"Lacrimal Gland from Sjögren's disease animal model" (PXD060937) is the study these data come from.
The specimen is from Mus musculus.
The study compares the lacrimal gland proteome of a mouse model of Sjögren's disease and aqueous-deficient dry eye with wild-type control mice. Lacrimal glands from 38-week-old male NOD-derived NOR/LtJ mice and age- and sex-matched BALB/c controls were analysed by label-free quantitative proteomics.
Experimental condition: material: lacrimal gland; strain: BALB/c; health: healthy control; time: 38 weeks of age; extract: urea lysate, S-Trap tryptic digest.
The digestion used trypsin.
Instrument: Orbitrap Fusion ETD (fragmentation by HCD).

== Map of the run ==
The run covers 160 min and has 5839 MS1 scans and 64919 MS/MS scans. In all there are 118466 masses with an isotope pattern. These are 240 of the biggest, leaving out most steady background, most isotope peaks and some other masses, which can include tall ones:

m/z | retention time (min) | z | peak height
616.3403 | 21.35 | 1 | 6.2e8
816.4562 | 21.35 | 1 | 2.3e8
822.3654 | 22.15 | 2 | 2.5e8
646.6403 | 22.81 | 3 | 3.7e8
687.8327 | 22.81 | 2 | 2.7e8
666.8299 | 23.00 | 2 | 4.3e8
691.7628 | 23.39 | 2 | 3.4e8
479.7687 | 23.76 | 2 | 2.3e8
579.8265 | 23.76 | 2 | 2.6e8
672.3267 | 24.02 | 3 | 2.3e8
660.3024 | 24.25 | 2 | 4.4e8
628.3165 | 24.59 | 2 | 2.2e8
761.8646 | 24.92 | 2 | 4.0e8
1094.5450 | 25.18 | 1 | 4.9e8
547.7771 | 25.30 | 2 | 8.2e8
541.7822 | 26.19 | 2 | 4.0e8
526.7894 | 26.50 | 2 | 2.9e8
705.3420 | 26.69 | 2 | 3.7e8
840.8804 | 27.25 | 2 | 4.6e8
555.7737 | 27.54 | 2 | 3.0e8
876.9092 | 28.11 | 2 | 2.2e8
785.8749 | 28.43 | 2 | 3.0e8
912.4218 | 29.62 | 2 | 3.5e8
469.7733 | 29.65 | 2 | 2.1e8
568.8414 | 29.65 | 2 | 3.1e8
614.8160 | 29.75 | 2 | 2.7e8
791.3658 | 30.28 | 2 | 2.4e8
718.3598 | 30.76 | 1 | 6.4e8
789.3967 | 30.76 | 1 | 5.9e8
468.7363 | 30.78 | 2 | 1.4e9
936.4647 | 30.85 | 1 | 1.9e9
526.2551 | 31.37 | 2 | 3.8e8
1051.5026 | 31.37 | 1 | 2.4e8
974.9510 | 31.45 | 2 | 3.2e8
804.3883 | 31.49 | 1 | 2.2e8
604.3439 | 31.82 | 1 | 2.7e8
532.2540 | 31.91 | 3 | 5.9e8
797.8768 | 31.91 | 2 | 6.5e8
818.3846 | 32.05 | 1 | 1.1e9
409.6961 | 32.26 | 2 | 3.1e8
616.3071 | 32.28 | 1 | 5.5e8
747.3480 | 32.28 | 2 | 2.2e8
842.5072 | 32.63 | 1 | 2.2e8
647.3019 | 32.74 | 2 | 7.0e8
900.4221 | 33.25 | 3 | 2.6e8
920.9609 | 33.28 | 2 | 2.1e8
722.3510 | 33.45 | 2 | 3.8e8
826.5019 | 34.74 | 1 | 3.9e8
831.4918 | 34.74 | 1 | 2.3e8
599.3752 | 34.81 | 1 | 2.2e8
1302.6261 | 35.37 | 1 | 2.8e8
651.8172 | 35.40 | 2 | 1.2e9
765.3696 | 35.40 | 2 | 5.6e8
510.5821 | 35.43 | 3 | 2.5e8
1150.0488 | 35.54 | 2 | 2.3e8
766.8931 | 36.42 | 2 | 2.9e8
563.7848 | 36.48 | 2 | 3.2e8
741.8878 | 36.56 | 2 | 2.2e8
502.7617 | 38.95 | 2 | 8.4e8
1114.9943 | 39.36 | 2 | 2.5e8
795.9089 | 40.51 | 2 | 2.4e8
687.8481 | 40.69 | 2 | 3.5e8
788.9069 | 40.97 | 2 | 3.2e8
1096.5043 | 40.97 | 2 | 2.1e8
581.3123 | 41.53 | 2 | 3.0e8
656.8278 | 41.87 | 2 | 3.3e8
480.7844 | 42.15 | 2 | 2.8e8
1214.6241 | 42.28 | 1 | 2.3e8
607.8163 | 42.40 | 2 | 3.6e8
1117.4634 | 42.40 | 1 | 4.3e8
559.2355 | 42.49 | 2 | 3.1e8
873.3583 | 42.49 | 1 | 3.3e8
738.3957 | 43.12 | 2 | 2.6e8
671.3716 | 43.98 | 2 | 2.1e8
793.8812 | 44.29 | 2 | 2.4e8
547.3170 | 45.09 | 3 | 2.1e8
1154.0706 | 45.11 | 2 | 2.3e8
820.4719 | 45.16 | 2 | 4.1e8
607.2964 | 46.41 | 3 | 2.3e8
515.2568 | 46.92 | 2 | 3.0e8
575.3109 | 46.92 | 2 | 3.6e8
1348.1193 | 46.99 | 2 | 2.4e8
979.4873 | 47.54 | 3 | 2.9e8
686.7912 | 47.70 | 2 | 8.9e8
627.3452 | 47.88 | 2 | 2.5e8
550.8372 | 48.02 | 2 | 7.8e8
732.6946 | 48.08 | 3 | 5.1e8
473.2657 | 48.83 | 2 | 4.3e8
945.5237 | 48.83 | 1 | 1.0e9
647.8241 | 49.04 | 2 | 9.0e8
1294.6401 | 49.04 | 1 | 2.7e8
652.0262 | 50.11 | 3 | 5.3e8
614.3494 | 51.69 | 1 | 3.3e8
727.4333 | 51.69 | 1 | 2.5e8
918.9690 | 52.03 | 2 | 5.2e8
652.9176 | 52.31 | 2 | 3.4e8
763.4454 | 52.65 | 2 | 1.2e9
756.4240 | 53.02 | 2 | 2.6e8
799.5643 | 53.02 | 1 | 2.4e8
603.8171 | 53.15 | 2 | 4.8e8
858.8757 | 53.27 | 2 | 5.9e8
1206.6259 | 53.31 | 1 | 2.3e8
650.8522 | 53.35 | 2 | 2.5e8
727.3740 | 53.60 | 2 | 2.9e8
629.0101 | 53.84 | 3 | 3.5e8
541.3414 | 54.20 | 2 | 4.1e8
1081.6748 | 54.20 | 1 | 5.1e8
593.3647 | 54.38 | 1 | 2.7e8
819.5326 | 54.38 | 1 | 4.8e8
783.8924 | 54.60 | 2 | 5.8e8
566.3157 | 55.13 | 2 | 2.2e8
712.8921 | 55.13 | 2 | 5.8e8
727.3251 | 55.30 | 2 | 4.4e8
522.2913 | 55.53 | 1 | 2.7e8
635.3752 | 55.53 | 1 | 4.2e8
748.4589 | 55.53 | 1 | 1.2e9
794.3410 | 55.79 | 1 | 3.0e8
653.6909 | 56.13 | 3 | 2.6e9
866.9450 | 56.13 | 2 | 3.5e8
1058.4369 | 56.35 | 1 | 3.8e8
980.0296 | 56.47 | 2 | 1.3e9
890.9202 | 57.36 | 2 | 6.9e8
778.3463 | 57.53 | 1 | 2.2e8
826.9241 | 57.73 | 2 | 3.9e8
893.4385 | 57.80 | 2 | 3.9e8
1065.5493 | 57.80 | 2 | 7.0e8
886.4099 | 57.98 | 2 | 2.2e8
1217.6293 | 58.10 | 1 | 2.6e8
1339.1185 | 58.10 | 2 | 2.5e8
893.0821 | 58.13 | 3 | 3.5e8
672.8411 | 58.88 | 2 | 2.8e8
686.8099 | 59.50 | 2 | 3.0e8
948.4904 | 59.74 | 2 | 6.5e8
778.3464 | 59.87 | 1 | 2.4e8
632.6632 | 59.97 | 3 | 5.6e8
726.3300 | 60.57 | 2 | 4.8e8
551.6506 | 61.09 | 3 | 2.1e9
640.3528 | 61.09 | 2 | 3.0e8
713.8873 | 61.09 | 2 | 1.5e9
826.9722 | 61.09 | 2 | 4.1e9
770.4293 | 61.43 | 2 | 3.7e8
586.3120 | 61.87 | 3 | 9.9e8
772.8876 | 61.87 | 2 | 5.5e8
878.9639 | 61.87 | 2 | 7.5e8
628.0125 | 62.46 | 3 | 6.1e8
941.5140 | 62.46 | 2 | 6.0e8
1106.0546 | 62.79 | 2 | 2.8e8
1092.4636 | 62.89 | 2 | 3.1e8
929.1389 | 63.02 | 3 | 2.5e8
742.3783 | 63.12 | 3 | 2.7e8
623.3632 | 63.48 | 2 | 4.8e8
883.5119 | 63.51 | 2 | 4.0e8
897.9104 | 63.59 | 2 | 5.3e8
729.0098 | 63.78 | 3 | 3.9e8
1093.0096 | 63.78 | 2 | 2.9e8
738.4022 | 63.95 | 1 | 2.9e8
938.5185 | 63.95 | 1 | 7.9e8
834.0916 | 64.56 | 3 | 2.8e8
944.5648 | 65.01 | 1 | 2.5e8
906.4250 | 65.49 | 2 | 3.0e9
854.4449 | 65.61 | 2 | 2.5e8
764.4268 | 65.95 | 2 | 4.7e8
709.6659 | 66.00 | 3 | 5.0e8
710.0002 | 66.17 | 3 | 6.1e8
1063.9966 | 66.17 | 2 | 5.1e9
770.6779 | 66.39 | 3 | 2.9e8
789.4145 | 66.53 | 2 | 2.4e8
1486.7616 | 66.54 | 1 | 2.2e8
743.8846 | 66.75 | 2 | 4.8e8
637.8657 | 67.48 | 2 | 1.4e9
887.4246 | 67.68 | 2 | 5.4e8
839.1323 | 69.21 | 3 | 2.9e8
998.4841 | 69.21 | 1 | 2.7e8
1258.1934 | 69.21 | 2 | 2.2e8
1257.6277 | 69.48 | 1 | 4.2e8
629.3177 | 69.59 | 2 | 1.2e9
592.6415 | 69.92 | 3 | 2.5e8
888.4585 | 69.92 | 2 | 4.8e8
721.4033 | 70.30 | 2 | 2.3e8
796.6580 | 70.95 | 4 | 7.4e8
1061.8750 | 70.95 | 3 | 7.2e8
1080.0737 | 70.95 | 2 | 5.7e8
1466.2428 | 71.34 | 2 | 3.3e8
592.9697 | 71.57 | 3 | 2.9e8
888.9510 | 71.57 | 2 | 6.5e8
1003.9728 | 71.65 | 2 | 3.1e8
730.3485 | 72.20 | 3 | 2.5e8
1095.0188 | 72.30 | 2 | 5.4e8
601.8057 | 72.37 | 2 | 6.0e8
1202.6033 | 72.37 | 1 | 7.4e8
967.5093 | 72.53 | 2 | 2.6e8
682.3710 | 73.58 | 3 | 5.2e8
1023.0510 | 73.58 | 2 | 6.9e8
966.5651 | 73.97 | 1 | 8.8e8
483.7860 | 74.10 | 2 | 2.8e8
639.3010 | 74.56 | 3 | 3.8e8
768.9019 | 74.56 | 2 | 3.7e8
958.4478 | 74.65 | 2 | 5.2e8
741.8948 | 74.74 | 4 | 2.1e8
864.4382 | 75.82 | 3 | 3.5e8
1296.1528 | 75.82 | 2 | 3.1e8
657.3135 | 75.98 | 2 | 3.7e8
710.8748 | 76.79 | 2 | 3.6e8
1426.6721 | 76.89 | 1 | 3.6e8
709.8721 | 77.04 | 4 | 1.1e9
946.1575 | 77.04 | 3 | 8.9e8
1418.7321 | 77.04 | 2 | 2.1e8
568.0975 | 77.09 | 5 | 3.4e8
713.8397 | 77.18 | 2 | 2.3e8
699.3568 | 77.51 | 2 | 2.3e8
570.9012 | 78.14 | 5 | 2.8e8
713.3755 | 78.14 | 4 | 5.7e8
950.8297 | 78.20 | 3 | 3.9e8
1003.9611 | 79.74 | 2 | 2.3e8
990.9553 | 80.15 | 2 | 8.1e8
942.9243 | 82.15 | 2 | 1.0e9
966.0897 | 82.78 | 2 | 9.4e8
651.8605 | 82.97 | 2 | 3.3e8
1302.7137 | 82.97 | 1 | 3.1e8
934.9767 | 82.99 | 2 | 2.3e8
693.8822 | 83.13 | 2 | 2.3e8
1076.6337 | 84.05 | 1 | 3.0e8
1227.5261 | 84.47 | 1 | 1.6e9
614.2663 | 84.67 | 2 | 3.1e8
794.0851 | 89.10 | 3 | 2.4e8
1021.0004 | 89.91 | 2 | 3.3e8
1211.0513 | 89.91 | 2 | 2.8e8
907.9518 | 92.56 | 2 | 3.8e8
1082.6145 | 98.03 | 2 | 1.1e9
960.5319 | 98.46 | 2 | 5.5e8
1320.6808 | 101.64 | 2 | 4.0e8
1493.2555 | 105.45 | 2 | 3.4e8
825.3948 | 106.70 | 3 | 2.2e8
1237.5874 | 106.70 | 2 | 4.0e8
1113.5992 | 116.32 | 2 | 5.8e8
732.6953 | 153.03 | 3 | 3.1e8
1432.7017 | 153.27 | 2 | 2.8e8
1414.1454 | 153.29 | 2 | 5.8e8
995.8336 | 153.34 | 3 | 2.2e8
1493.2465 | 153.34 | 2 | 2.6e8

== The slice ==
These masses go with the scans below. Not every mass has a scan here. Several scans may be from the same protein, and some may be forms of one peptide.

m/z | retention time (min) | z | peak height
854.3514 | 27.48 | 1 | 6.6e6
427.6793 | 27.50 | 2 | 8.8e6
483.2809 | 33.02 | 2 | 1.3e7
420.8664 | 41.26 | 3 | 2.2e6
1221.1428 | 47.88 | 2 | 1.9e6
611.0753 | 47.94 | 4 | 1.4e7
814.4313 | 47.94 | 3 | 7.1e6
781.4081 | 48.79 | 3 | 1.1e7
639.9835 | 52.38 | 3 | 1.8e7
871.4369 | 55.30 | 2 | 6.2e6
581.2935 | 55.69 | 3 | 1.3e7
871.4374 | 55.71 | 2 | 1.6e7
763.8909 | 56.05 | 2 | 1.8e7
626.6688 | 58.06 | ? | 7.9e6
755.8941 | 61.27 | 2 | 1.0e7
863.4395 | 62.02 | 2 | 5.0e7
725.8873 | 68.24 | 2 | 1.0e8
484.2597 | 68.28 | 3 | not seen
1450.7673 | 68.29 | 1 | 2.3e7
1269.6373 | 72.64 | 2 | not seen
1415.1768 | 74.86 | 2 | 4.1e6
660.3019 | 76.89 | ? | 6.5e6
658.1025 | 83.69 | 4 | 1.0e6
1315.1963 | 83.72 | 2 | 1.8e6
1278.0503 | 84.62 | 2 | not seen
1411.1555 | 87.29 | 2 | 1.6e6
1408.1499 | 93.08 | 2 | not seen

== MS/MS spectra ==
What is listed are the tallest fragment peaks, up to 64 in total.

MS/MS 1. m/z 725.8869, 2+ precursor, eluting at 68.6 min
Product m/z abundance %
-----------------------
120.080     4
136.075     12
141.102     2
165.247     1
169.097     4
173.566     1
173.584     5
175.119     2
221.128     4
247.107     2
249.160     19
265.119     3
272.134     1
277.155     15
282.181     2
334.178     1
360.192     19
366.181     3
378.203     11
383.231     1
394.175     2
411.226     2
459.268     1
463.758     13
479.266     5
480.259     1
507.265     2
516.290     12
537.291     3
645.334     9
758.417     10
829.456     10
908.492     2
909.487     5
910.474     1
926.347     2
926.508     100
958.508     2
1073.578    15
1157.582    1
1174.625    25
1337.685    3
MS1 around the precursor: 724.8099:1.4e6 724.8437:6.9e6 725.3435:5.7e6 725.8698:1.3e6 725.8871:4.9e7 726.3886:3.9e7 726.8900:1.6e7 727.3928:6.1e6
Suggested sequence: IYTFPALEGGLNR (near certain, 99%)
From: Uncharacterized protein (Gm5570, Q3UYE3)
Fragment annotation: 175.119 = y1, 459.268 = y4, 516.290 = y5, 645.334 = y6, 758.417 = y7, 829.456 = y8, 926.508 = y9, 463.758 = y9^2+, 1073.578 = y10, 537.291 = y10^2+, 1174.625 = y11, 1337.685 = y12, 277.155 = b2, 378.203 = b3, 272.134 = y2-NH3, 908.492 = y9-H2O, 909.487 = y9-NH3, 360.192 = b3-H2O, 507.265 = b4-H2O, 249.160 = a2, 141.102 = int PA-CO, 169.097 = int PA, 247.107 = int YT-H2O, 265.119 = int YT, 282.181 = int PAL, 411.226 = int PALE, 120.080 = imm. F, 136.075 = imm. Y

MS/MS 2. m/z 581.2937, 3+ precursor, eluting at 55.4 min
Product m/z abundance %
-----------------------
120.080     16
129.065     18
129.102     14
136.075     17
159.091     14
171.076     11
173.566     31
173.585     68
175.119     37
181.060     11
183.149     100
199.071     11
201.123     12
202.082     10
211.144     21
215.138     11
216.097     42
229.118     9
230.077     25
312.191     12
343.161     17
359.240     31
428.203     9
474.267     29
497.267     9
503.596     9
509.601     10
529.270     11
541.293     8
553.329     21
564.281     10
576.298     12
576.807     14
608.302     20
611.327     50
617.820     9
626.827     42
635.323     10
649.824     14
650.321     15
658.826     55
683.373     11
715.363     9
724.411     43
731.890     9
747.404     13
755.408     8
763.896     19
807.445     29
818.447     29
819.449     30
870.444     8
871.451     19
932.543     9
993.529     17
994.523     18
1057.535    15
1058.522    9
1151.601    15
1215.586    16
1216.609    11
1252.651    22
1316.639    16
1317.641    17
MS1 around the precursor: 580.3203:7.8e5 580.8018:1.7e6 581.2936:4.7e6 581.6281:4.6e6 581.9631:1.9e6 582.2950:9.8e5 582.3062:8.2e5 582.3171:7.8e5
Suggested sequence: TNPITGTWM[Oxidation]LHDAIR (near certain, 99%)
From: Uncharacterized protein (Gm5570, Q3UYE3)
Fragment annotation: 175.119 = y1, 359.240 = y3, 474.267 = y4, 611.327 = y5, 724.411 = y6, 871.451 = y7, 1057.535 = y8, 529.270 = y8^2+, 1215.586 = y10, 608.302 = y10^2+, 1316.639 = y11, 658.826 = y11^2+, 715.363 = y12^2+, 763.896 = y13^2+, 509.601 = y13^3+, 216.097 = b2, 807.445 = y7-CH4SO, 993.529 = y8-CH4SO, 497.267 = y8-CH4SO^2+, 1151.601 = y10-CH4SO, 1252.651 = y11-CH4SO, 626.827 = y11-CH4SO^2+, 649.824 = y11-H2O^2+, 650.321 = y11-NH3^2+, 683.373 = y12-CH4SO^2+, 731.890 = y13-CH4SO^2+, 199.071 = b2-NH3, 312.191 = int PIT, 159.091 = imm. W, 1317.641 = y11 isotope

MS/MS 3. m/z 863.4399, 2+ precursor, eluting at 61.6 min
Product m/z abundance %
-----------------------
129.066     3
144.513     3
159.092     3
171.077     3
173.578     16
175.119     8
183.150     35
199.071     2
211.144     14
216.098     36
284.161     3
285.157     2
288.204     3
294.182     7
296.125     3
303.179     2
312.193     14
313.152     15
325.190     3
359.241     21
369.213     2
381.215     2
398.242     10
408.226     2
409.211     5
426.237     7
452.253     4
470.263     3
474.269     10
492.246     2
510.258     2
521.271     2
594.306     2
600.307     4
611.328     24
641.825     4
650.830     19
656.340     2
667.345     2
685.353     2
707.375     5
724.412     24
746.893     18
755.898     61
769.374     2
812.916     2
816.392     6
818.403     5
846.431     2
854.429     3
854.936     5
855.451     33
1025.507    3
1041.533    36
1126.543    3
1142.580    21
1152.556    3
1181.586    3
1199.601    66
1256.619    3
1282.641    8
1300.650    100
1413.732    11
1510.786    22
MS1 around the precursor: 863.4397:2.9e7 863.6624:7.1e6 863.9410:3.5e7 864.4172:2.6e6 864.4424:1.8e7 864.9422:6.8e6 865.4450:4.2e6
Relative to scan 2, the neutral mass is about 15.99 Da lighter. Recurring here: that scan's b2, y1, y3, y4, y5 and y6. Moved by the same mass, divided by the ion's charge: that scan's y7 to 855.451, y8 to 1041.533, y8^2+ to 521.271, y10 to 1199.601, y10^2+ to 600.307.
Suggested sequence: TNPITGTWMLHDAIR (near certain, 99%)
From: Uncharacterized protein (Gm5570, Q3UYE3)
Fragment annotation: 175.119 = y1, 288.204 = y2, 359.241 = y3, 474.269 = y4, 611.328 = y5, 724.412 = y6, 855.451 = y7, 1041.533 = y8, 521.271 = y8^2+, 1142.580 = y9, 1199.601 = y10, 600.307 = y10^2+, 1300.650 = y11, 650.830 = y11^2+, 1413.732 = y12, 707.375 = y12^2+, 1510.786 = y13, 755.898 = y13^2+, 812.916 = y14^2+, 216.098 = b2, 313.152 = b3, 426.237 = b4, 685.353 = b7, 594.306 = y5-NH3, 1181.586 = y10-H2O, 1282.641 = y11-H2O, 641.825 = y11-H2O^2+, 746.893 = y13-H2O^2+, 199.071 = b2-NH3, 296.125 = b3-NH3, 408.226 = b4-H2O, 409.211 = b4-NH3, 510.258 = b5-NH3, 667.345 = b7-H2O, 285.157 = a3, 398.242 = a4, 854.936 = prec-NH3^2+, 183.150 = int PI-CO, 211.144 = int PI, 294.182 = int PIT-H2O, 312.193 = int PIT, 325.190 = int NPI, 369.213 = int PITG, 470.263 = int PITGT, 656.340 = int PITGTW, 159.092 = imm. W

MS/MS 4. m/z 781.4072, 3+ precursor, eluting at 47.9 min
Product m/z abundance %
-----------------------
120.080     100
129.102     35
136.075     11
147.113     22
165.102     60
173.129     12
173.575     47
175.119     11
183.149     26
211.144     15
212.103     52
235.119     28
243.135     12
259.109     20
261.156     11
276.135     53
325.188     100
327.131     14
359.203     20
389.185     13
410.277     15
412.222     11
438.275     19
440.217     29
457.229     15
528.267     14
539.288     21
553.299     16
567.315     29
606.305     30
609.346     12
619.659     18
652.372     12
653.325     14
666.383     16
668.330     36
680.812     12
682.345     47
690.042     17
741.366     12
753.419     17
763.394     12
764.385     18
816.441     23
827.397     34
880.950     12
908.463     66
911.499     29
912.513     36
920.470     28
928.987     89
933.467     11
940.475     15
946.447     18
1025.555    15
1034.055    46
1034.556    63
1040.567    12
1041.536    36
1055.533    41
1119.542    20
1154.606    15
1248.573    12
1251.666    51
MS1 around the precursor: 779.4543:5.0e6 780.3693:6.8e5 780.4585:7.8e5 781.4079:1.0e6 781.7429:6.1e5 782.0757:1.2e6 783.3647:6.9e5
Suggested sequence: FQPLPHENKPLTLSSYQTNK (near certain, 99%)
From: Cystatin-B (Cstb, Q62426)
Fragment annotation: 147.113 = y1, 261.156 = y2, 653.325 = y5, 827.397 = y7, 940.475 = y8, 1041.536 = y9, 1154.606 = y10, 1251.666 = y11, 928.987 = y16^2+, 1034.055 = y18^2+, 276.135 = b2, 129.102 = y1-H2O, 920.470 = y16-NH3^2+, 259.109 = b2-NH3, 946.447 = b8-NH3, 606.305 = int PHENK, 120.080 = imm. F, 136.075 = imm. Y, 1034.556 = y18^2+ isotope

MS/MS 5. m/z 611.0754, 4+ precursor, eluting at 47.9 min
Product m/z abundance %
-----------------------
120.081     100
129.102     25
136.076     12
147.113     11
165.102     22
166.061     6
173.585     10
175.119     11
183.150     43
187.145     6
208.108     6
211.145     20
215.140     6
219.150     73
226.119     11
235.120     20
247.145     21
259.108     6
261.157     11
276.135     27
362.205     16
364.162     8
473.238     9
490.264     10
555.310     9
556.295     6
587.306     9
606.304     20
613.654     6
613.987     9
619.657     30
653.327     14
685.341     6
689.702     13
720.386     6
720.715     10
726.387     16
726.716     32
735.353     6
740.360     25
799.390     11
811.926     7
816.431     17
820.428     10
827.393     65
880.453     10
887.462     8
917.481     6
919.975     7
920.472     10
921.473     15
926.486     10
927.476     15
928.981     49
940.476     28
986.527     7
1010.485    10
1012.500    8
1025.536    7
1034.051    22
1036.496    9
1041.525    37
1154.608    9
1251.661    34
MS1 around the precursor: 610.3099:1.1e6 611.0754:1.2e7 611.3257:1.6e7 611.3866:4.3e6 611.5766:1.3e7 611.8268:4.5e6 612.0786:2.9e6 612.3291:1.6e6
Against scan 4, this peptide measures about 99.07 Da heavier. Recurring here: scan 4's y5, y7, y8, y9, y10, y11, y16^2+ and y18^2+.
Suggested sequence: VFQPLPHENKPLTLSSYQTNK (near certain, 99%)
From: Cystatin-B (Cstb, Q62426)
Fragment annotation: 147.113 = y1, 261.157 = y2, 362.205 = y3, 490.264 = y4, 653.327 = y5, 740.360 = y6, 827.393 = y7, 940.476 = y8, 1041.525 = y9, 1154.608 = y10, 1251.661 = y11, 811.926 = y14^2+, 880.453 = y15^2+, 587.306 = y15^3+, 928.981 = y16^2+, 619.657 = y16^3+, 1034.051 = y18^2+, 689.702 = y18^3+, 247.145 = b2, 129.102 = y1-H2O, 473.238 = y4-NH3, 919.975 = y16-H2O^2+, 920.472 = y16-NH3^2+, 1025.536 = y18-NH3^2+, 219.150 = a2, 183.150 = int PL-CO, 187.145 = int LT-CO, 211.145 = int PL, 215.140 = int LT, 226.119 = int QP, 235.120 = int PH, 276.135 = int FQ, 364.162 = int PHE, 606.304 = int PHENK, 120.081 = imm. F, 136.076 = imm. Y

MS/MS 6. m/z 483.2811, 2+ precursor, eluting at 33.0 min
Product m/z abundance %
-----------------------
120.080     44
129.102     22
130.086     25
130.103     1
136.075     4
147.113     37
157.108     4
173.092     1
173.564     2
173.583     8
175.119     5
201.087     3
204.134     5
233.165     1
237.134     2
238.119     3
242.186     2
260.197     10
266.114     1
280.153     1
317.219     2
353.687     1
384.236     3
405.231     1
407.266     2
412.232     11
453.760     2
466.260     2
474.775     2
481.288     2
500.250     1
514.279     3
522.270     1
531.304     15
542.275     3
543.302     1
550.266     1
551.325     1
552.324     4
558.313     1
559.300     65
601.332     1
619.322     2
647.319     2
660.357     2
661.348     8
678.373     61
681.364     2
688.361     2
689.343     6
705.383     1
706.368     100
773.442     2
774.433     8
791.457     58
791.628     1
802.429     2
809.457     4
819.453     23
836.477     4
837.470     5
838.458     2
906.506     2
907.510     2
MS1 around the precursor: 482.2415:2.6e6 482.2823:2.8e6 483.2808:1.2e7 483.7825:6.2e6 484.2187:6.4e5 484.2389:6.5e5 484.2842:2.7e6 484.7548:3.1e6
Suggested sequence: RPSAFFIK (near certain, 99%)
From: Uncharacterized protein (Gm5570, Q3UYE3)
Fragment annotation: 147.113 = y1, 260.197 = y2, 407.266 = y3, 809.457 = y7, 405.231 = y7^2+, 412.232 = b4, 559.300 = b5, 280.153 = b5^2+, 706.368 = b6, 353.687 = b6^2+, 819.453 = b7, 129.102 = y1-H2O, 130.086 = y1-NH3, 242.186 = y2-H2O, 237.134 = b2-NH3, 542.275 = b5-NH3, 688.361 = b6-H2O, 689.343 = b6-NH3, 802.429 = b7-NH3, 384.236 = a4, 531.304 = a5, 678.373 = a6, 791.457 = a7, 550.266 = int PSAFF, 120.080 = imm. F, 130.103 = y1-H2O isotope

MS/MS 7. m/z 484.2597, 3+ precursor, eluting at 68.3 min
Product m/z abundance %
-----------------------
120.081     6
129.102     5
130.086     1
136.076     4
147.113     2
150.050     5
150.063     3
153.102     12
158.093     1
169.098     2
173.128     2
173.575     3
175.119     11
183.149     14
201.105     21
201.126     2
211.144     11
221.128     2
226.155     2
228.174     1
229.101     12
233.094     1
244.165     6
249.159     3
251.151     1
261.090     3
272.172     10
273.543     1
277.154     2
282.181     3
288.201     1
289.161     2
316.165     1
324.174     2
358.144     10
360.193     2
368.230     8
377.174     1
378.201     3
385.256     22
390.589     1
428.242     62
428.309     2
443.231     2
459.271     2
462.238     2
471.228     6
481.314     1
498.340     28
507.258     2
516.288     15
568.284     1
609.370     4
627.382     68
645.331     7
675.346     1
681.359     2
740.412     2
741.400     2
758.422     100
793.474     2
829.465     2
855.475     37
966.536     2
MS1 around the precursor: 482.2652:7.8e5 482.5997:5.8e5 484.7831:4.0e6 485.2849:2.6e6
Same neutral mass as scan 1, in a different charge state and at about the same time. Shared peaks include scan 1's b2, b3, y1, y4, y5, y6, y7 and y8.
Suggested sequence: IYTFPALEGGLNR (near certain, 99%)
From: Uncharacterized protein (Gm5570, Q3UYE3)
Fragment annotation: 175.119 = y1, 289.161 = y2, 459.271 = y4, 516.288 = y5, 645.331 = y6, 758.422 = y7, 829.465 = y8, 277.154 = b2, 378.201 = b3, 158.093 = y1-NH3, 740.412 = y7-H2O, 741.400 = y7-NH3, 360.193 = b3-H2O, 507.258 = b4-H2O, 675.346 = b6-H2O, 249.159 = a2, 282.181 = int PAL, 316.165 = int FPA, 120.081 = imm. F, 136.076 = imm. Y

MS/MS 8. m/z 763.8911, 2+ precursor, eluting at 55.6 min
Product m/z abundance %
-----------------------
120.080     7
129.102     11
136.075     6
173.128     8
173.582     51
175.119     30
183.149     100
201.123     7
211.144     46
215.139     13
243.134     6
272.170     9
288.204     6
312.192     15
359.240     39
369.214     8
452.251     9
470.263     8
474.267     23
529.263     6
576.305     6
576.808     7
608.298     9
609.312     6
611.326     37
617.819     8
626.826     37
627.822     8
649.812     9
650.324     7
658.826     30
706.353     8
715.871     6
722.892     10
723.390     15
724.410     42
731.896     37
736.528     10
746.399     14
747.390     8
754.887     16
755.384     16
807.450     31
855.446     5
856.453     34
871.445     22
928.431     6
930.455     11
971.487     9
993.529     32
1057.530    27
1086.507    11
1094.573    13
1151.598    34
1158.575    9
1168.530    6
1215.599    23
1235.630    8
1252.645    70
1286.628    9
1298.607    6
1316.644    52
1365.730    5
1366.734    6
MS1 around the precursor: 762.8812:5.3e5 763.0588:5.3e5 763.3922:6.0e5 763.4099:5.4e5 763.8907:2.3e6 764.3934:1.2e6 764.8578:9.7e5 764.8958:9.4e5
Relative to scan 2, the neutral mass is about 215.09 Da lighter. The peaks in common include that scan's y6, y7, y8, y8^2+, y10, y10^2+, y11 and y11^2+.
Suggested sequence: PITGTWM[Oxidation]LHDAIR (near certain, 98%)
From: Uncharacterized protein (Gm5570, Q3UYE3)
Fragment annotation: 175.119 = y1, 288.204 = y2, 359.240 = y3, 474.267 = y4, 611.326 = y5, 724.410 = y6, 871.445 = y7, 1057.530 = y8, 529.263 = y8^2+, 1158.575 = y9, 1215.599 = y10, 608.298 = y10^2+, 1316.644 = y11, 658.826 = y11^2+, 211.144 = b2, 312.192 = b3, 369.214 = b4, 470.263 = b5, 1168.530 = b10, 807.450 = y7-CH4SO, 993.529 = y8-CH4SO, 1094.573 = y9-CH4SO, 1151.598 = y10-CH4SO, 576.305 = y10-CH4SO^2+, 1252.645 = y11-CH4SO, 626.826 = y11-CH4SO^2+, 649.812 = y11-H2O^2+, 1365.730 = y12-CH4SO, 706.353 = y12-H2O^2+, 452.251 = b5-H2O, 183.149 = a2, 731.896 = prec-CH4SO^2+, 754.887 = prec-H2O^2+, 755.384 = prec-NH3^2+, 215.139 = int IT, 576.808 = y10-CH4SO^2+ isotope, 1366.734 = y12-CH4SO isotope

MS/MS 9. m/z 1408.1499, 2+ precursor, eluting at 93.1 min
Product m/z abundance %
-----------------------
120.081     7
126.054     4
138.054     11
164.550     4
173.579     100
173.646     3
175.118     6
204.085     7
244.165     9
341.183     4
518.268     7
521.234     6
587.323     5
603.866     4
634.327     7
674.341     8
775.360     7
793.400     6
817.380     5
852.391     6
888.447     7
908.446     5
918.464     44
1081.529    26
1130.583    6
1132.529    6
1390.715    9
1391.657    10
Suggested sequence: SLSTFMNAMTASDYTIYPFSTQNPK (very likely, 90%)
From: Presequence protease, mitochondrial (Pitrm1, Q8K411)
Fragment annotation: 244.165 = y2, 674.341 = y6, 918.464 = y8, 1081.529 = y9, 852.391 = b8, 341.183 = y3-NH3, 120.081 = imm. F

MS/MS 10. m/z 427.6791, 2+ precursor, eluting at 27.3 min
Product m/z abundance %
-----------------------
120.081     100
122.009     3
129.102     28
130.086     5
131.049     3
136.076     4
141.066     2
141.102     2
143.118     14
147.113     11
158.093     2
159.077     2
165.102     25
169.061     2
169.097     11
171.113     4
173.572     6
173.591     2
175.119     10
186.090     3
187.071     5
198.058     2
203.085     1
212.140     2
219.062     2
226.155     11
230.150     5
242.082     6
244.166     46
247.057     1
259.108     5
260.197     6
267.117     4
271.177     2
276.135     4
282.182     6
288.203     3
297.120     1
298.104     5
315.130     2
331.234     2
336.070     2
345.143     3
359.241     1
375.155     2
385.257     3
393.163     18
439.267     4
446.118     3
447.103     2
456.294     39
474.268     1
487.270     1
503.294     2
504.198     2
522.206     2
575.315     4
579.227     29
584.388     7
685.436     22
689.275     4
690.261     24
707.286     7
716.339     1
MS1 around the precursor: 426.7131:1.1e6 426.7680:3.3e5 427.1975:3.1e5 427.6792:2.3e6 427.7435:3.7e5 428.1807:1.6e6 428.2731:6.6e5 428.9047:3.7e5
Suggested sequence: FQGEC[Methylthio]PK (near certain, 99%)
From: Uncharacterized protein (Gm5570, Q3UYE3)
Fragment annotation: 147.113 = y1, 244.166 = y2, 393.163 = y3, 522.206 = y4, 579.227 = y5, 707.286 = y6, 276.135 = b2, 129.102 = y1-H2O, 130.086 = y1-NH3, 226.155 = y2-H2O, 375.155 = y3-H2O, 504.198 = y4-H2O, 689.275 = y6-H2O, 690.261 = y6-NH3, 345.143 = y6-H2O^2+, 259.108 = b2-NH3, 159.077 = int GE-CO, 169.061 = int GE-H2O, 187.071 = int GE, 219.062 = int C[Methylthio]P-CO, 247.057 = int C[Methylthio]P, 297.120 = int QGE-H2O, 315.130 = int QGE, 336.070 = int GEC[Methylthio], 120.081 = imm. F

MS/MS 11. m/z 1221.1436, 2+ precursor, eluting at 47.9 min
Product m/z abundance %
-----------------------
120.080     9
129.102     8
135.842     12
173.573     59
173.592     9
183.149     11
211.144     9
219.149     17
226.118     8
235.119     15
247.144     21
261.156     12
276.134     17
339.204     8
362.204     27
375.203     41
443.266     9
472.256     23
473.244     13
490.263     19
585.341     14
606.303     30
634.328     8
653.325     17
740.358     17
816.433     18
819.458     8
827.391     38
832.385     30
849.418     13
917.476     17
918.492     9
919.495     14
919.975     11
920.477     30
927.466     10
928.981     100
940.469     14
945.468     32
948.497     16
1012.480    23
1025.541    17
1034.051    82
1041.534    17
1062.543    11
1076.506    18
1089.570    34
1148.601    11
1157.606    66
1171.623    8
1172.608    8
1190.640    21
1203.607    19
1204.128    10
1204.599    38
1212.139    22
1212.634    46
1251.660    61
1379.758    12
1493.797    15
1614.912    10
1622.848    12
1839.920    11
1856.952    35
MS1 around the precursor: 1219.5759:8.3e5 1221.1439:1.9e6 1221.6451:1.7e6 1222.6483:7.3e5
The same neutral mass as scan 5, in a different charge state and at about the same time. The peaks in common include that scan's y5, y6, y7, y8, y9, y11, y16^2+ and y18^2+.
Suggested sequence: VFQPLPHENKPLTLSSYQTNK (near certain, 99%)
From: Cystatin-B (Cstb, Q62426)
Fragment annotation: 261.156 = y2, 362.204 = y3, 490.263 = y4, 653.325 = y5, 740.358 = y6, 827.391 = y7, 940.469 = y8, 1041.534 = y9, 1251.660 = y11, 1379.758 = y12, 1493.797 = y13, 1622.848 = y14, 1856.952 = y16, 928.981 = y16^2+, 1034.051 = y18^2+, 1171.623 = y20^2+, 247.144 = b2, 375.203 = b3, 472.256 = b4, 585.341 = b5, 819.458 = b7, 948.497 = b8, 1062.543 = b9, 1190.640 = b10, 1614.912 = b14, 129.102 = y1-H2O, 1839.920 = y16-NH3, 919.975 = y16-H2O^2+, 920.477 = y16-NH3^2+, 1025.541 = y18-NH3^2+, 1089.570 = y19-NH3^2+, 219.149 = a2, 1212.139 = prec-H2O^2+, 1212.634 = prec-NH3^2+, 183.149 = int PL-CO, 211.144 = int PL, 226.118 = int QP, 235.119 = int PH, 276.134 = int FQ, 339.204 = int QPL, 606.303 = int PHENK, 120.080 = imm. F

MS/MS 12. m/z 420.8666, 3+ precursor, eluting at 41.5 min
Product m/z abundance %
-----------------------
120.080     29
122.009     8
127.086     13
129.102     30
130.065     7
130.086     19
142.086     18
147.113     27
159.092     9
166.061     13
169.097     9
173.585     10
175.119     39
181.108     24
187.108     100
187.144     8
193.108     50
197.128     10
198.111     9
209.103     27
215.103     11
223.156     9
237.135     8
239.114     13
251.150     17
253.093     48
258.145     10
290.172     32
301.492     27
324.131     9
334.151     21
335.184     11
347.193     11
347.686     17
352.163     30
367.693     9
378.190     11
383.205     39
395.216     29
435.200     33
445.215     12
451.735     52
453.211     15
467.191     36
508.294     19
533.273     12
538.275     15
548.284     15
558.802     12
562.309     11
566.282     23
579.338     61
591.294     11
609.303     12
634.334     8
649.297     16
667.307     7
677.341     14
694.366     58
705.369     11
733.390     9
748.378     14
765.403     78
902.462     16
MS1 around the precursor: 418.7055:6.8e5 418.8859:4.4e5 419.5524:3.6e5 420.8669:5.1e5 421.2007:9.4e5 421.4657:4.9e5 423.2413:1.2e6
Suggested sequence: C[Methylthio]QLHTVWAEK (very likely, 90%)
From: Uncharacterized protein (Gm5570, Q3UYE3)
Fragment annotation: 147.113 = y1, 347.193 = y3, 533.273 = y4, 733.390 = y6, 129.102 = y1-H2O, 130.086 = y1-NH3, 258.145 = y2-H2O, 122.009 = a1, 159.092 = imm. W

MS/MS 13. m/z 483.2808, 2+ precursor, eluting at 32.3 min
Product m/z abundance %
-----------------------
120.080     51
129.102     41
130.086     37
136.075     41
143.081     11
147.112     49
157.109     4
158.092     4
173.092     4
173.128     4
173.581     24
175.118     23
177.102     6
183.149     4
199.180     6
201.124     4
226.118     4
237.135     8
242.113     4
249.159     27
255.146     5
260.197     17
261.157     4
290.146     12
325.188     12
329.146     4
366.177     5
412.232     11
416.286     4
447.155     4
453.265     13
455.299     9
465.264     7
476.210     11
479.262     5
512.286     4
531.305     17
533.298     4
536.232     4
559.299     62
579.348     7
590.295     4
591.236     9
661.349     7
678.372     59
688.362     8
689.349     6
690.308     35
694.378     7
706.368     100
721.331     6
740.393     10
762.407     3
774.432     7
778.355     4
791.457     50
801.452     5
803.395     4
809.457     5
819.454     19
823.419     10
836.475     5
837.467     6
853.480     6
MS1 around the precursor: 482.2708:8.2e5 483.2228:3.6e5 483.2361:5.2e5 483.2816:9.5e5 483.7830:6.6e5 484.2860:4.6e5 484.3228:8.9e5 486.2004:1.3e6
Same precursor as scan 6. Recurring here: scan 6's b4, b5, b6, b7, y1, y2 and y7.
Suggested sequence: RPSAFFIK (near certain, 98%)
From: Uncharacterized protein (Gm5570, Q3UYE3)
Fragment annotation: 147.112 = y1, 260.197 = y2, 809.457 = y7, 412.232 = b4, 559.299 = b5, 706.368 = b6, 819.454 = b7, 129.102 = y1-H2O, 130.086 = y1-NH3, 237.135 = b2-NH3, 688.362 = b6-H2O, 689.349 = b6-NH3, 531.305 = a5, 678.372 = a6, 791.457 = a7, 479.262 = int AFFI, 120.080 = imm. F

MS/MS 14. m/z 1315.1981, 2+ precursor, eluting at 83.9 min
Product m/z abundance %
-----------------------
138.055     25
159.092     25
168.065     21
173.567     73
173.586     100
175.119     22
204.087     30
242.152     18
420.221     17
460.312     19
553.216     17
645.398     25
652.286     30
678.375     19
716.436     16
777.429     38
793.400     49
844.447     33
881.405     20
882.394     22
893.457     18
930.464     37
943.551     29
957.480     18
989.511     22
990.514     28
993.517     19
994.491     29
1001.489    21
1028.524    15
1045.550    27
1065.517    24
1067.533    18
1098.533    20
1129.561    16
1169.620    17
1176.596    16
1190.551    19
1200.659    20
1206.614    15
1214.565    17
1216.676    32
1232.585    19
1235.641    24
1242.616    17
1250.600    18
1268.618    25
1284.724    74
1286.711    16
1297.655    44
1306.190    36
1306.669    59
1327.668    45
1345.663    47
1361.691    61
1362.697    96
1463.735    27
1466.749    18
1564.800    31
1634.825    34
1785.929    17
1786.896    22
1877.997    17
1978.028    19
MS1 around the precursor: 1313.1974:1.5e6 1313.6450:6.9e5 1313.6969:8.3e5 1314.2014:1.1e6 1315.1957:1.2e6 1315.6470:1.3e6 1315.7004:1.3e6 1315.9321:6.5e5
Suggested sequence: AVAWLHDHAGSSIPMLVQAANSLLK (near certain, 99%)
From: von Willebrand factor A domain-containing protein 5A (Vwa5a, Q99KC8)
Fragment annotation: 460.312 = y4, 645.398 = y6, 716.436 = y7, 943.551 = y9, 1284.724 = y12, 242.152 = b3, 678.375 = b6, 793.400 = b7, 930.464 = b8, 1001.489 = b9, 1232.585 = b12, 1345.663 = b13, 1785.929 = b17, 893.457 = b17^2+, 957.480 = b18^2+, 1028.524 = b20^2+, 777.429 = y15-H2O^2+, 1214.565 = b12-H2O, 1327.668 = b13-H2O, 1176.596 = b23-H2O^2+, 1306.190 = prec-H2O^2+, 1306.669 = prec-NH3^2+, 159.092 = imm. W

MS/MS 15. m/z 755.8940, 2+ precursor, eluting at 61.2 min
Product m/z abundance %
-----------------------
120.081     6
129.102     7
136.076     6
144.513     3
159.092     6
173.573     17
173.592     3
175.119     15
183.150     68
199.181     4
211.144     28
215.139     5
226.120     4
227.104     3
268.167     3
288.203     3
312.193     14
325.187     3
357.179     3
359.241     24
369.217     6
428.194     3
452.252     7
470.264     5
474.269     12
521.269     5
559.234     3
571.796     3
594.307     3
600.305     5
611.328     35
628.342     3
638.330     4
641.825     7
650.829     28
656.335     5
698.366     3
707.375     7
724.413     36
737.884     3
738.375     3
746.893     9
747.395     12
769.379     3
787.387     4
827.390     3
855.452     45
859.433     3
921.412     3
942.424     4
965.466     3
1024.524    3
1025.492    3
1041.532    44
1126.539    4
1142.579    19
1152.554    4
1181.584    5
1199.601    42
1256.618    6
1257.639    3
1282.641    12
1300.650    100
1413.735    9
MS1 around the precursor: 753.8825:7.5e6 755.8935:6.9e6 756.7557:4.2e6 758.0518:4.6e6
Relative to scan 8, this peptide measures about 15.99 Da lighter. Shared peaks include scan 8's b4, b5, y1, y2, y3, y4, y5 and y6. Moved by the same mass, divided by the ion's charge: scan 8's b10 to 1152.554, y7 to 855.452, y8 to 1041.532, y8^2+ to 521.269, y9 to 1142.579.
Suggested sequence: PITGTWMLHDAIR (near certain, 99%)
From: Uncharacterized protein (Gm5570, Q3UYE3)
Fragment annotation: 175.119 = y1, 288.203 = y2, 359.241 = y3, 474.269 = y4, 611.328 = y5, 724.413 = y6, 855.452 = y7, 1041.532 = y8, 521.269 = y8^2+, 1142.579 = y9, 571.796 = y9^2+, 1199.601 = y10, 600.305 = y10^2+, 1300.650 = y11, 650.829 = y11^2+, 1413.735 = y12, 707.375 = y12^2+, 211.144 = b2, 312.193 = b3, 369.217 = b4, 470.264 = b5, 787.387 = b7, 1152.554 = b10, 594.307 = y5-NH3, 1181.584 = y10-H2O, 1282.641 = y11-H2O, 641.825 = y11-H2O^2+, 698.366 = y12-H2O^2+, 452.252 = b5-H2O, 638.330 = b6-H2O, 769.379 = b7-H2O, 183.150 = a2, 746.893 = prec-H2O^2+, 215.139 = int IT, 159.092 = imm. W, 747.395 = prec-H2O^2+ isotope

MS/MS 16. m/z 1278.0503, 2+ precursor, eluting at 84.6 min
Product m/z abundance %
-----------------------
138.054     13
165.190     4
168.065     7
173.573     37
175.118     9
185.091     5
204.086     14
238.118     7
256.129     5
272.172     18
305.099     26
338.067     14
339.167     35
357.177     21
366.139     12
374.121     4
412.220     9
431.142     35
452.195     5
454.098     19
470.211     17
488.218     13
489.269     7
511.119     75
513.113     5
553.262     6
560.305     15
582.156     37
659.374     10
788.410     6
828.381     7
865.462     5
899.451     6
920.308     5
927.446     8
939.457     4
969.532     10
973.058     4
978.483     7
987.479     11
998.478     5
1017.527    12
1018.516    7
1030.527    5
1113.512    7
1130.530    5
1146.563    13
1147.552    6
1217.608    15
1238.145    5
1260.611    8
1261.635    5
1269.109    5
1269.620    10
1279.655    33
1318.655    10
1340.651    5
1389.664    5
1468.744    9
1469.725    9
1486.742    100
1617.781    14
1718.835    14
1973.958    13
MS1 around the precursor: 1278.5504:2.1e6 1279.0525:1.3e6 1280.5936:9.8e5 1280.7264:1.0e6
Suggested sequence: [Acetyl]-MMC[Methylthio]GAPSATMPATAETQEVADQVK (near certain, 99%)
From: Cystatin-B (Cstb, Q62426)
Fragment annotation: 489.269 = y4, 560.305 = y5, 659.374 = y6, 788.410 = y7, 1017.527 = y9, 1146.563 = y10, 1217.608 = y11, 1318.655 = y12, 1486.742 = y14, 1617.781 = y15, 1718.835 = y16, 1973.958 = y19, 987.479 = y19^2+, 305.099 = b2, 454.098 = b3, 511.119 = b4, 582.156 = b5, 899.451 = y8-NH3, 1468.744 = y14-H2O, 1469.725 = y14-NH3, 978.483 = y19-H2O^2+, 920.308 = b9-H2O, 185.091 = int PS, 238.118 = int APS-H2O, 256.129 = int APS, 338.067 = int MC[Methylthio]G, 339.167 = int QEV-H2O, 357.177 = int QEV, 488.218 = int PSATM

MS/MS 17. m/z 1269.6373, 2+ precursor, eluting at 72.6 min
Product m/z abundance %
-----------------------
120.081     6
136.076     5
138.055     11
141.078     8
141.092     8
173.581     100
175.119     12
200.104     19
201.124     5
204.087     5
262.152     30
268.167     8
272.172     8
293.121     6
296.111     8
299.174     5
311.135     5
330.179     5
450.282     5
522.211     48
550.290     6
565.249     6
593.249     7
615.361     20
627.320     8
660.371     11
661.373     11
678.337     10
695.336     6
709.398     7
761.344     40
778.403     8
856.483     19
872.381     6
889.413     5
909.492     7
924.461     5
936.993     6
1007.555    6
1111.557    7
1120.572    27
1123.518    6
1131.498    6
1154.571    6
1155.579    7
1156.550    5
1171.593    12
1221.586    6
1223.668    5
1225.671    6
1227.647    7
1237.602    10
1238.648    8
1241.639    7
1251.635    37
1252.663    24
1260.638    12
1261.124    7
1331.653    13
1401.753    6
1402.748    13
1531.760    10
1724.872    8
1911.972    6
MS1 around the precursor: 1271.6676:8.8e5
Suggested sequence: AQVPGSSPGLLSLSLNQQPAAPEC[Methylthio]K (very likely, 90%)
From: THO complex subunit 6 homolog (Thoc6, Q5U4D9)
Fragment annotation: 296.111 = y2, 522.211 = y4, 593.249 = y5, 761.344 = y7, 889.413 = y8, 1131.498 = y10, 1531.760 = y14, 1911.972 = y18, 1120.572 = y22^2+, 200.104 = b2, 299.174 = b3, 627.320 = b7, 1007.555 = b11, 872.381 = y8-NH3, 1111.557 = y22-H2O^2+, 1260.638 = prec-H2O^2+, 1261.124 = prec-NH3^2+, 268.167 = int PGL

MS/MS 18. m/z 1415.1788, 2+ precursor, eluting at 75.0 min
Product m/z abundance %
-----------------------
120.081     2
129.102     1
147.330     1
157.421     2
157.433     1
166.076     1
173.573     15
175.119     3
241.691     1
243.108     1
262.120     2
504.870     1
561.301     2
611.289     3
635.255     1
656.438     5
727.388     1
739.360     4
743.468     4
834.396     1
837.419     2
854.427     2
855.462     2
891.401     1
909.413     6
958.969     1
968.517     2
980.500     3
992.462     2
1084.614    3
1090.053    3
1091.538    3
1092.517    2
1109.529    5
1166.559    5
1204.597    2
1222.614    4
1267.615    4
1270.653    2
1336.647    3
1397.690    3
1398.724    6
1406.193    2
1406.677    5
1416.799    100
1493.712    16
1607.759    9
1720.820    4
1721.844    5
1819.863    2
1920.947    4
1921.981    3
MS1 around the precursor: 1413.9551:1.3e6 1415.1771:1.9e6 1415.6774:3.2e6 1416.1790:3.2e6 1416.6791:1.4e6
Suggested sequence: GAFNFDKETVINPETGEQIQSWYR (near certain, 99%)
From: Dipeptidyl peptidase 3 (Dpp3, Q99KK7)
Fragment annotation: 175.119 = y1, 611.289 = y4, 739.360 = y5, 980.500 = y7, 1166.559 = y9, 1267.615 = y10, 1493.712 = y12, 1607.759 = y13, 1920.947 = y16, 909.413 = b8, 1109.529 = b10, 1222.614 = b11, 1336.647 = b12, 1720.820 = b16, 1091.538 = y8-H2O, 635.255 = b6-NH3, 891.401 = b8-H2O, 992.462 = b9-H2O, 1092.517 = b10-NH3, 1204.597 = b11-H2O, 1406.193 = prec-H2O^2+, 1406.677 = prec-NH3^2+, 120.081 = imm. F

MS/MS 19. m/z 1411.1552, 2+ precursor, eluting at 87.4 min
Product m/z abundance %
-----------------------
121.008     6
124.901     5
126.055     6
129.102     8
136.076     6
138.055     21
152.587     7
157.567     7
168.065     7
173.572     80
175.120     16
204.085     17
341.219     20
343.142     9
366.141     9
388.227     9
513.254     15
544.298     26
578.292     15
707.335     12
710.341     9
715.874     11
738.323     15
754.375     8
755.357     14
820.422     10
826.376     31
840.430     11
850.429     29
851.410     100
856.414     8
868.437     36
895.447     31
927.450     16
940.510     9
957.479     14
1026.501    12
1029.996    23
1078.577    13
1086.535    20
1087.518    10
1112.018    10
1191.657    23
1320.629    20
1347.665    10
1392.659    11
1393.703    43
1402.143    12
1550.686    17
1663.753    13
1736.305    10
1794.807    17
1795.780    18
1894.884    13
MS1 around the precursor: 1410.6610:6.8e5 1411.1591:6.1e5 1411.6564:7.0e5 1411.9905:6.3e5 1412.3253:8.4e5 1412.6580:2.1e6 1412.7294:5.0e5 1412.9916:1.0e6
Suggested sequence: IGGELEEQAVMLDDFSHELESTQSR via the M+1 peak (very likely, 90%)
From: Syntaxin-6 (Stx6, Q9JKK1)
Fragment annotation: 175.120 = y1, 578.292 = y5, 707.335 = y6, 820.422 = y7, 1086.535 = y9, 1320.629 = y11, 1550.686 = y13, 1663.753 = y14, 1794.807 = y15, 856.414 = b8, 927.450 = b9, 1026.501 = b10, 710.341 = b7-H2O, 1402.143 = prec-NH3^2+

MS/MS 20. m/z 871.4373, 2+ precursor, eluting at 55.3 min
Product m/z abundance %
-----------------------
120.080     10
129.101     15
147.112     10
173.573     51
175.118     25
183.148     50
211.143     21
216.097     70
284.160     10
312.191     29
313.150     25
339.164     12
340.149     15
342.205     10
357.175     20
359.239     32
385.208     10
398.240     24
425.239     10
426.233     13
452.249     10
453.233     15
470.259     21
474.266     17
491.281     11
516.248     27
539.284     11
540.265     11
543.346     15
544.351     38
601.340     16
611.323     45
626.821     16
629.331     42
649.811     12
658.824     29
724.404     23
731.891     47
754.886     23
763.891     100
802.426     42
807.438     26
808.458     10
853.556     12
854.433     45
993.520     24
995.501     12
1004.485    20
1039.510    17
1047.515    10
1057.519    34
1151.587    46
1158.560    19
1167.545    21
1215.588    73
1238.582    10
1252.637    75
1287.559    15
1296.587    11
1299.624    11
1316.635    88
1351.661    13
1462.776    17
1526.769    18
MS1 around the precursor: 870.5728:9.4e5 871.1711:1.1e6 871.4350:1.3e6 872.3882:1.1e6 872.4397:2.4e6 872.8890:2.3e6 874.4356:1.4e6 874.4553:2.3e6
The same neutral mass as scan 2, at another charge and at about the same time. The peaks in common include scan 2's y4, y5, y6, y8, y10, y11, y11^2+ and y13^2+.
Suggested sequence: TNPITGTWM[Oxidation]LHDAIR (near certain, 99%)
From: Uncharacterized protein (Gm5570, Q3UYE3)
Fragment annotation: 175.118 = y1, 359.239 = y3, 474.266 = y4, 611.323 = y5, 724.404 = y6, 1057.519 = y8, 1158.560 = y9, 1215.588 = y10, 1316.635 = y11, 658.824 = y11^2+, 1526.769 = y13, 763.891 = y13^2+, 216.097 = b2, 313.150 = b3, 426.233 = b4, 807.438 = y7-CH4SO, 993.520 = y8-CH4SO, 1039.510 = y8-H2O, 1151.587 = y10-CH4SO, 1252.637 = y11-CH4SO, 626.821 = y11-CH4SO^2+, 649.811 = y11-H2O^2+, 1462.776 = y13-CH4SO, 731.891 = y13-CH4SO^2+, 754.886 = y13-H2O^2+, 398.240 = a4, 183.148 = int PI-CO, 211.143 = int PI, 312.191 = int PIT, 470.259 = int PITGT
Likely also present: ADNFEYSDPVDGSISK (2+), giving 147.112 = y1, 491.281 = y5, 802.426 = y8, 1004.485 = y10, 1167.545 = y11, 1296.587 = y12

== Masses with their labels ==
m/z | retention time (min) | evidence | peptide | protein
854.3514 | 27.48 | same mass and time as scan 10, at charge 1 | FQGEC[Methylthio]PK | Uncharacterized protein (Q3UYE3)
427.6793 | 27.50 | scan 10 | FQGEC[Methylthio]PK | Uncharacterized protein (Q3UYE3)
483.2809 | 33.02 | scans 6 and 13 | RPSAFFIK | Uncharacterized protein (Q3UYE3)
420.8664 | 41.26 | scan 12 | C[Methylthio]QLHTVWAEK | Uncharacterized protein (Q3UYE3)
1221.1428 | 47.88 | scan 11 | VFQPLPHENKPLTLSSYQTNK | Cstb
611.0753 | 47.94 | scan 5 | VFQPLPHENKPLTLSSYQTNK | Cstb
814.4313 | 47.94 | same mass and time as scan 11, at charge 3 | VFQPLPHENKPLTLSSYQTNK | Cstb
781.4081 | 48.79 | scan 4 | FQPLPHENKPLTLSSYQTNK | Cstb
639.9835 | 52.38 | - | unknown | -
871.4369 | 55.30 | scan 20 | TNPITGTWM[Oxidation]LHDAIR | Uncharacterized protein (Q3UYE3)
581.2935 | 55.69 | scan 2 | TNPITGTWM[Oxidation]LHDAIR | Uncharacterized protein (Q3UYE3)
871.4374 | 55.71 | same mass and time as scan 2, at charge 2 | TNPITGTWM[Oxidation]LHDAIR | Uncharacterized protein (Q3UYE3)
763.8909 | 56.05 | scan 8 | PITGTWM[Oxidation]LHDAIR | Uncharacterized protein (Q3UYE3)
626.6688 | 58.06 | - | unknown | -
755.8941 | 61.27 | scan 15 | PITGTWMLHDAIR | Uncharacterized protein (Q3UYE3)
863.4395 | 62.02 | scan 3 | TNPITGTWMLHDAIR | Uncharacterized protein (Q3UYE3)
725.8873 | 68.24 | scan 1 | IYTFPALEGGLNR | Uncharacterized protein (Q3UYE3)
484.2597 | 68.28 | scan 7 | IYTFPALEGGLNR | Uncharacterized protein (Q3UYE3)
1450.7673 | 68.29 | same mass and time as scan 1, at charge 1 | IYTFPALEGGLNR | Uncharacterized protein (Q3UYE3)
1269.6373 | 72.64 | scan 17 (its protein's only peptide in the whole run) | AQVPGSSPGLLSLSLNQQPAAPEC[Methylthio]K | Thoc6 (rests on one peptide)
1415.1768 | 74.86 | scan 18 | GAFNFDKETVINPETGEQIQSWYR | Dpp3
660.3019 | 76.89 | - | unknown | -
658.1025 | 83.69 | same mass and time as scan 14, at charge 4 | AVAWLHDHAGSSIPMLVQAANSLLK | Vwa5a
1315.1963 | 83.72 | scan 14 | AVAWLHDHAGSSIPMLVQAANSLLK | Vwa5a
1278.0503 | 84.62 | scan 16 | [Acetyl]-MMC[Methylthio]GAPSATMPATAETQEVADQVK | Cstb
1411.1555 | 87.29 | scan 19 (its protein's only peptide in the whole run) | IGGELEEQAVMLDDFSHELESTQSR via the M+1 peak | Stx6 (rests on one peptide)
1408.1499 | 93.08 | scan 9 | SLSTFMNAMTASDYTIYPFSTQNPK | Pitrm1

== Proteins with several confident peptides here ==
- Scans 1, 2, 3, 6, 7, 8, 10, 12, 13, 15 and 20: 6 peptides of Uncharacterized protein (Gm5570, Q3UYE3). These scans cover residues 38-47, 65-71, 75-89 and 94-114 of its 178 residues.
- Scans 4, 5, 11 and 16: 3 peptides of Cystatin-B (Cstb, Q62426). These scans cover residues 1-24 and 69-89 of its 98 residues.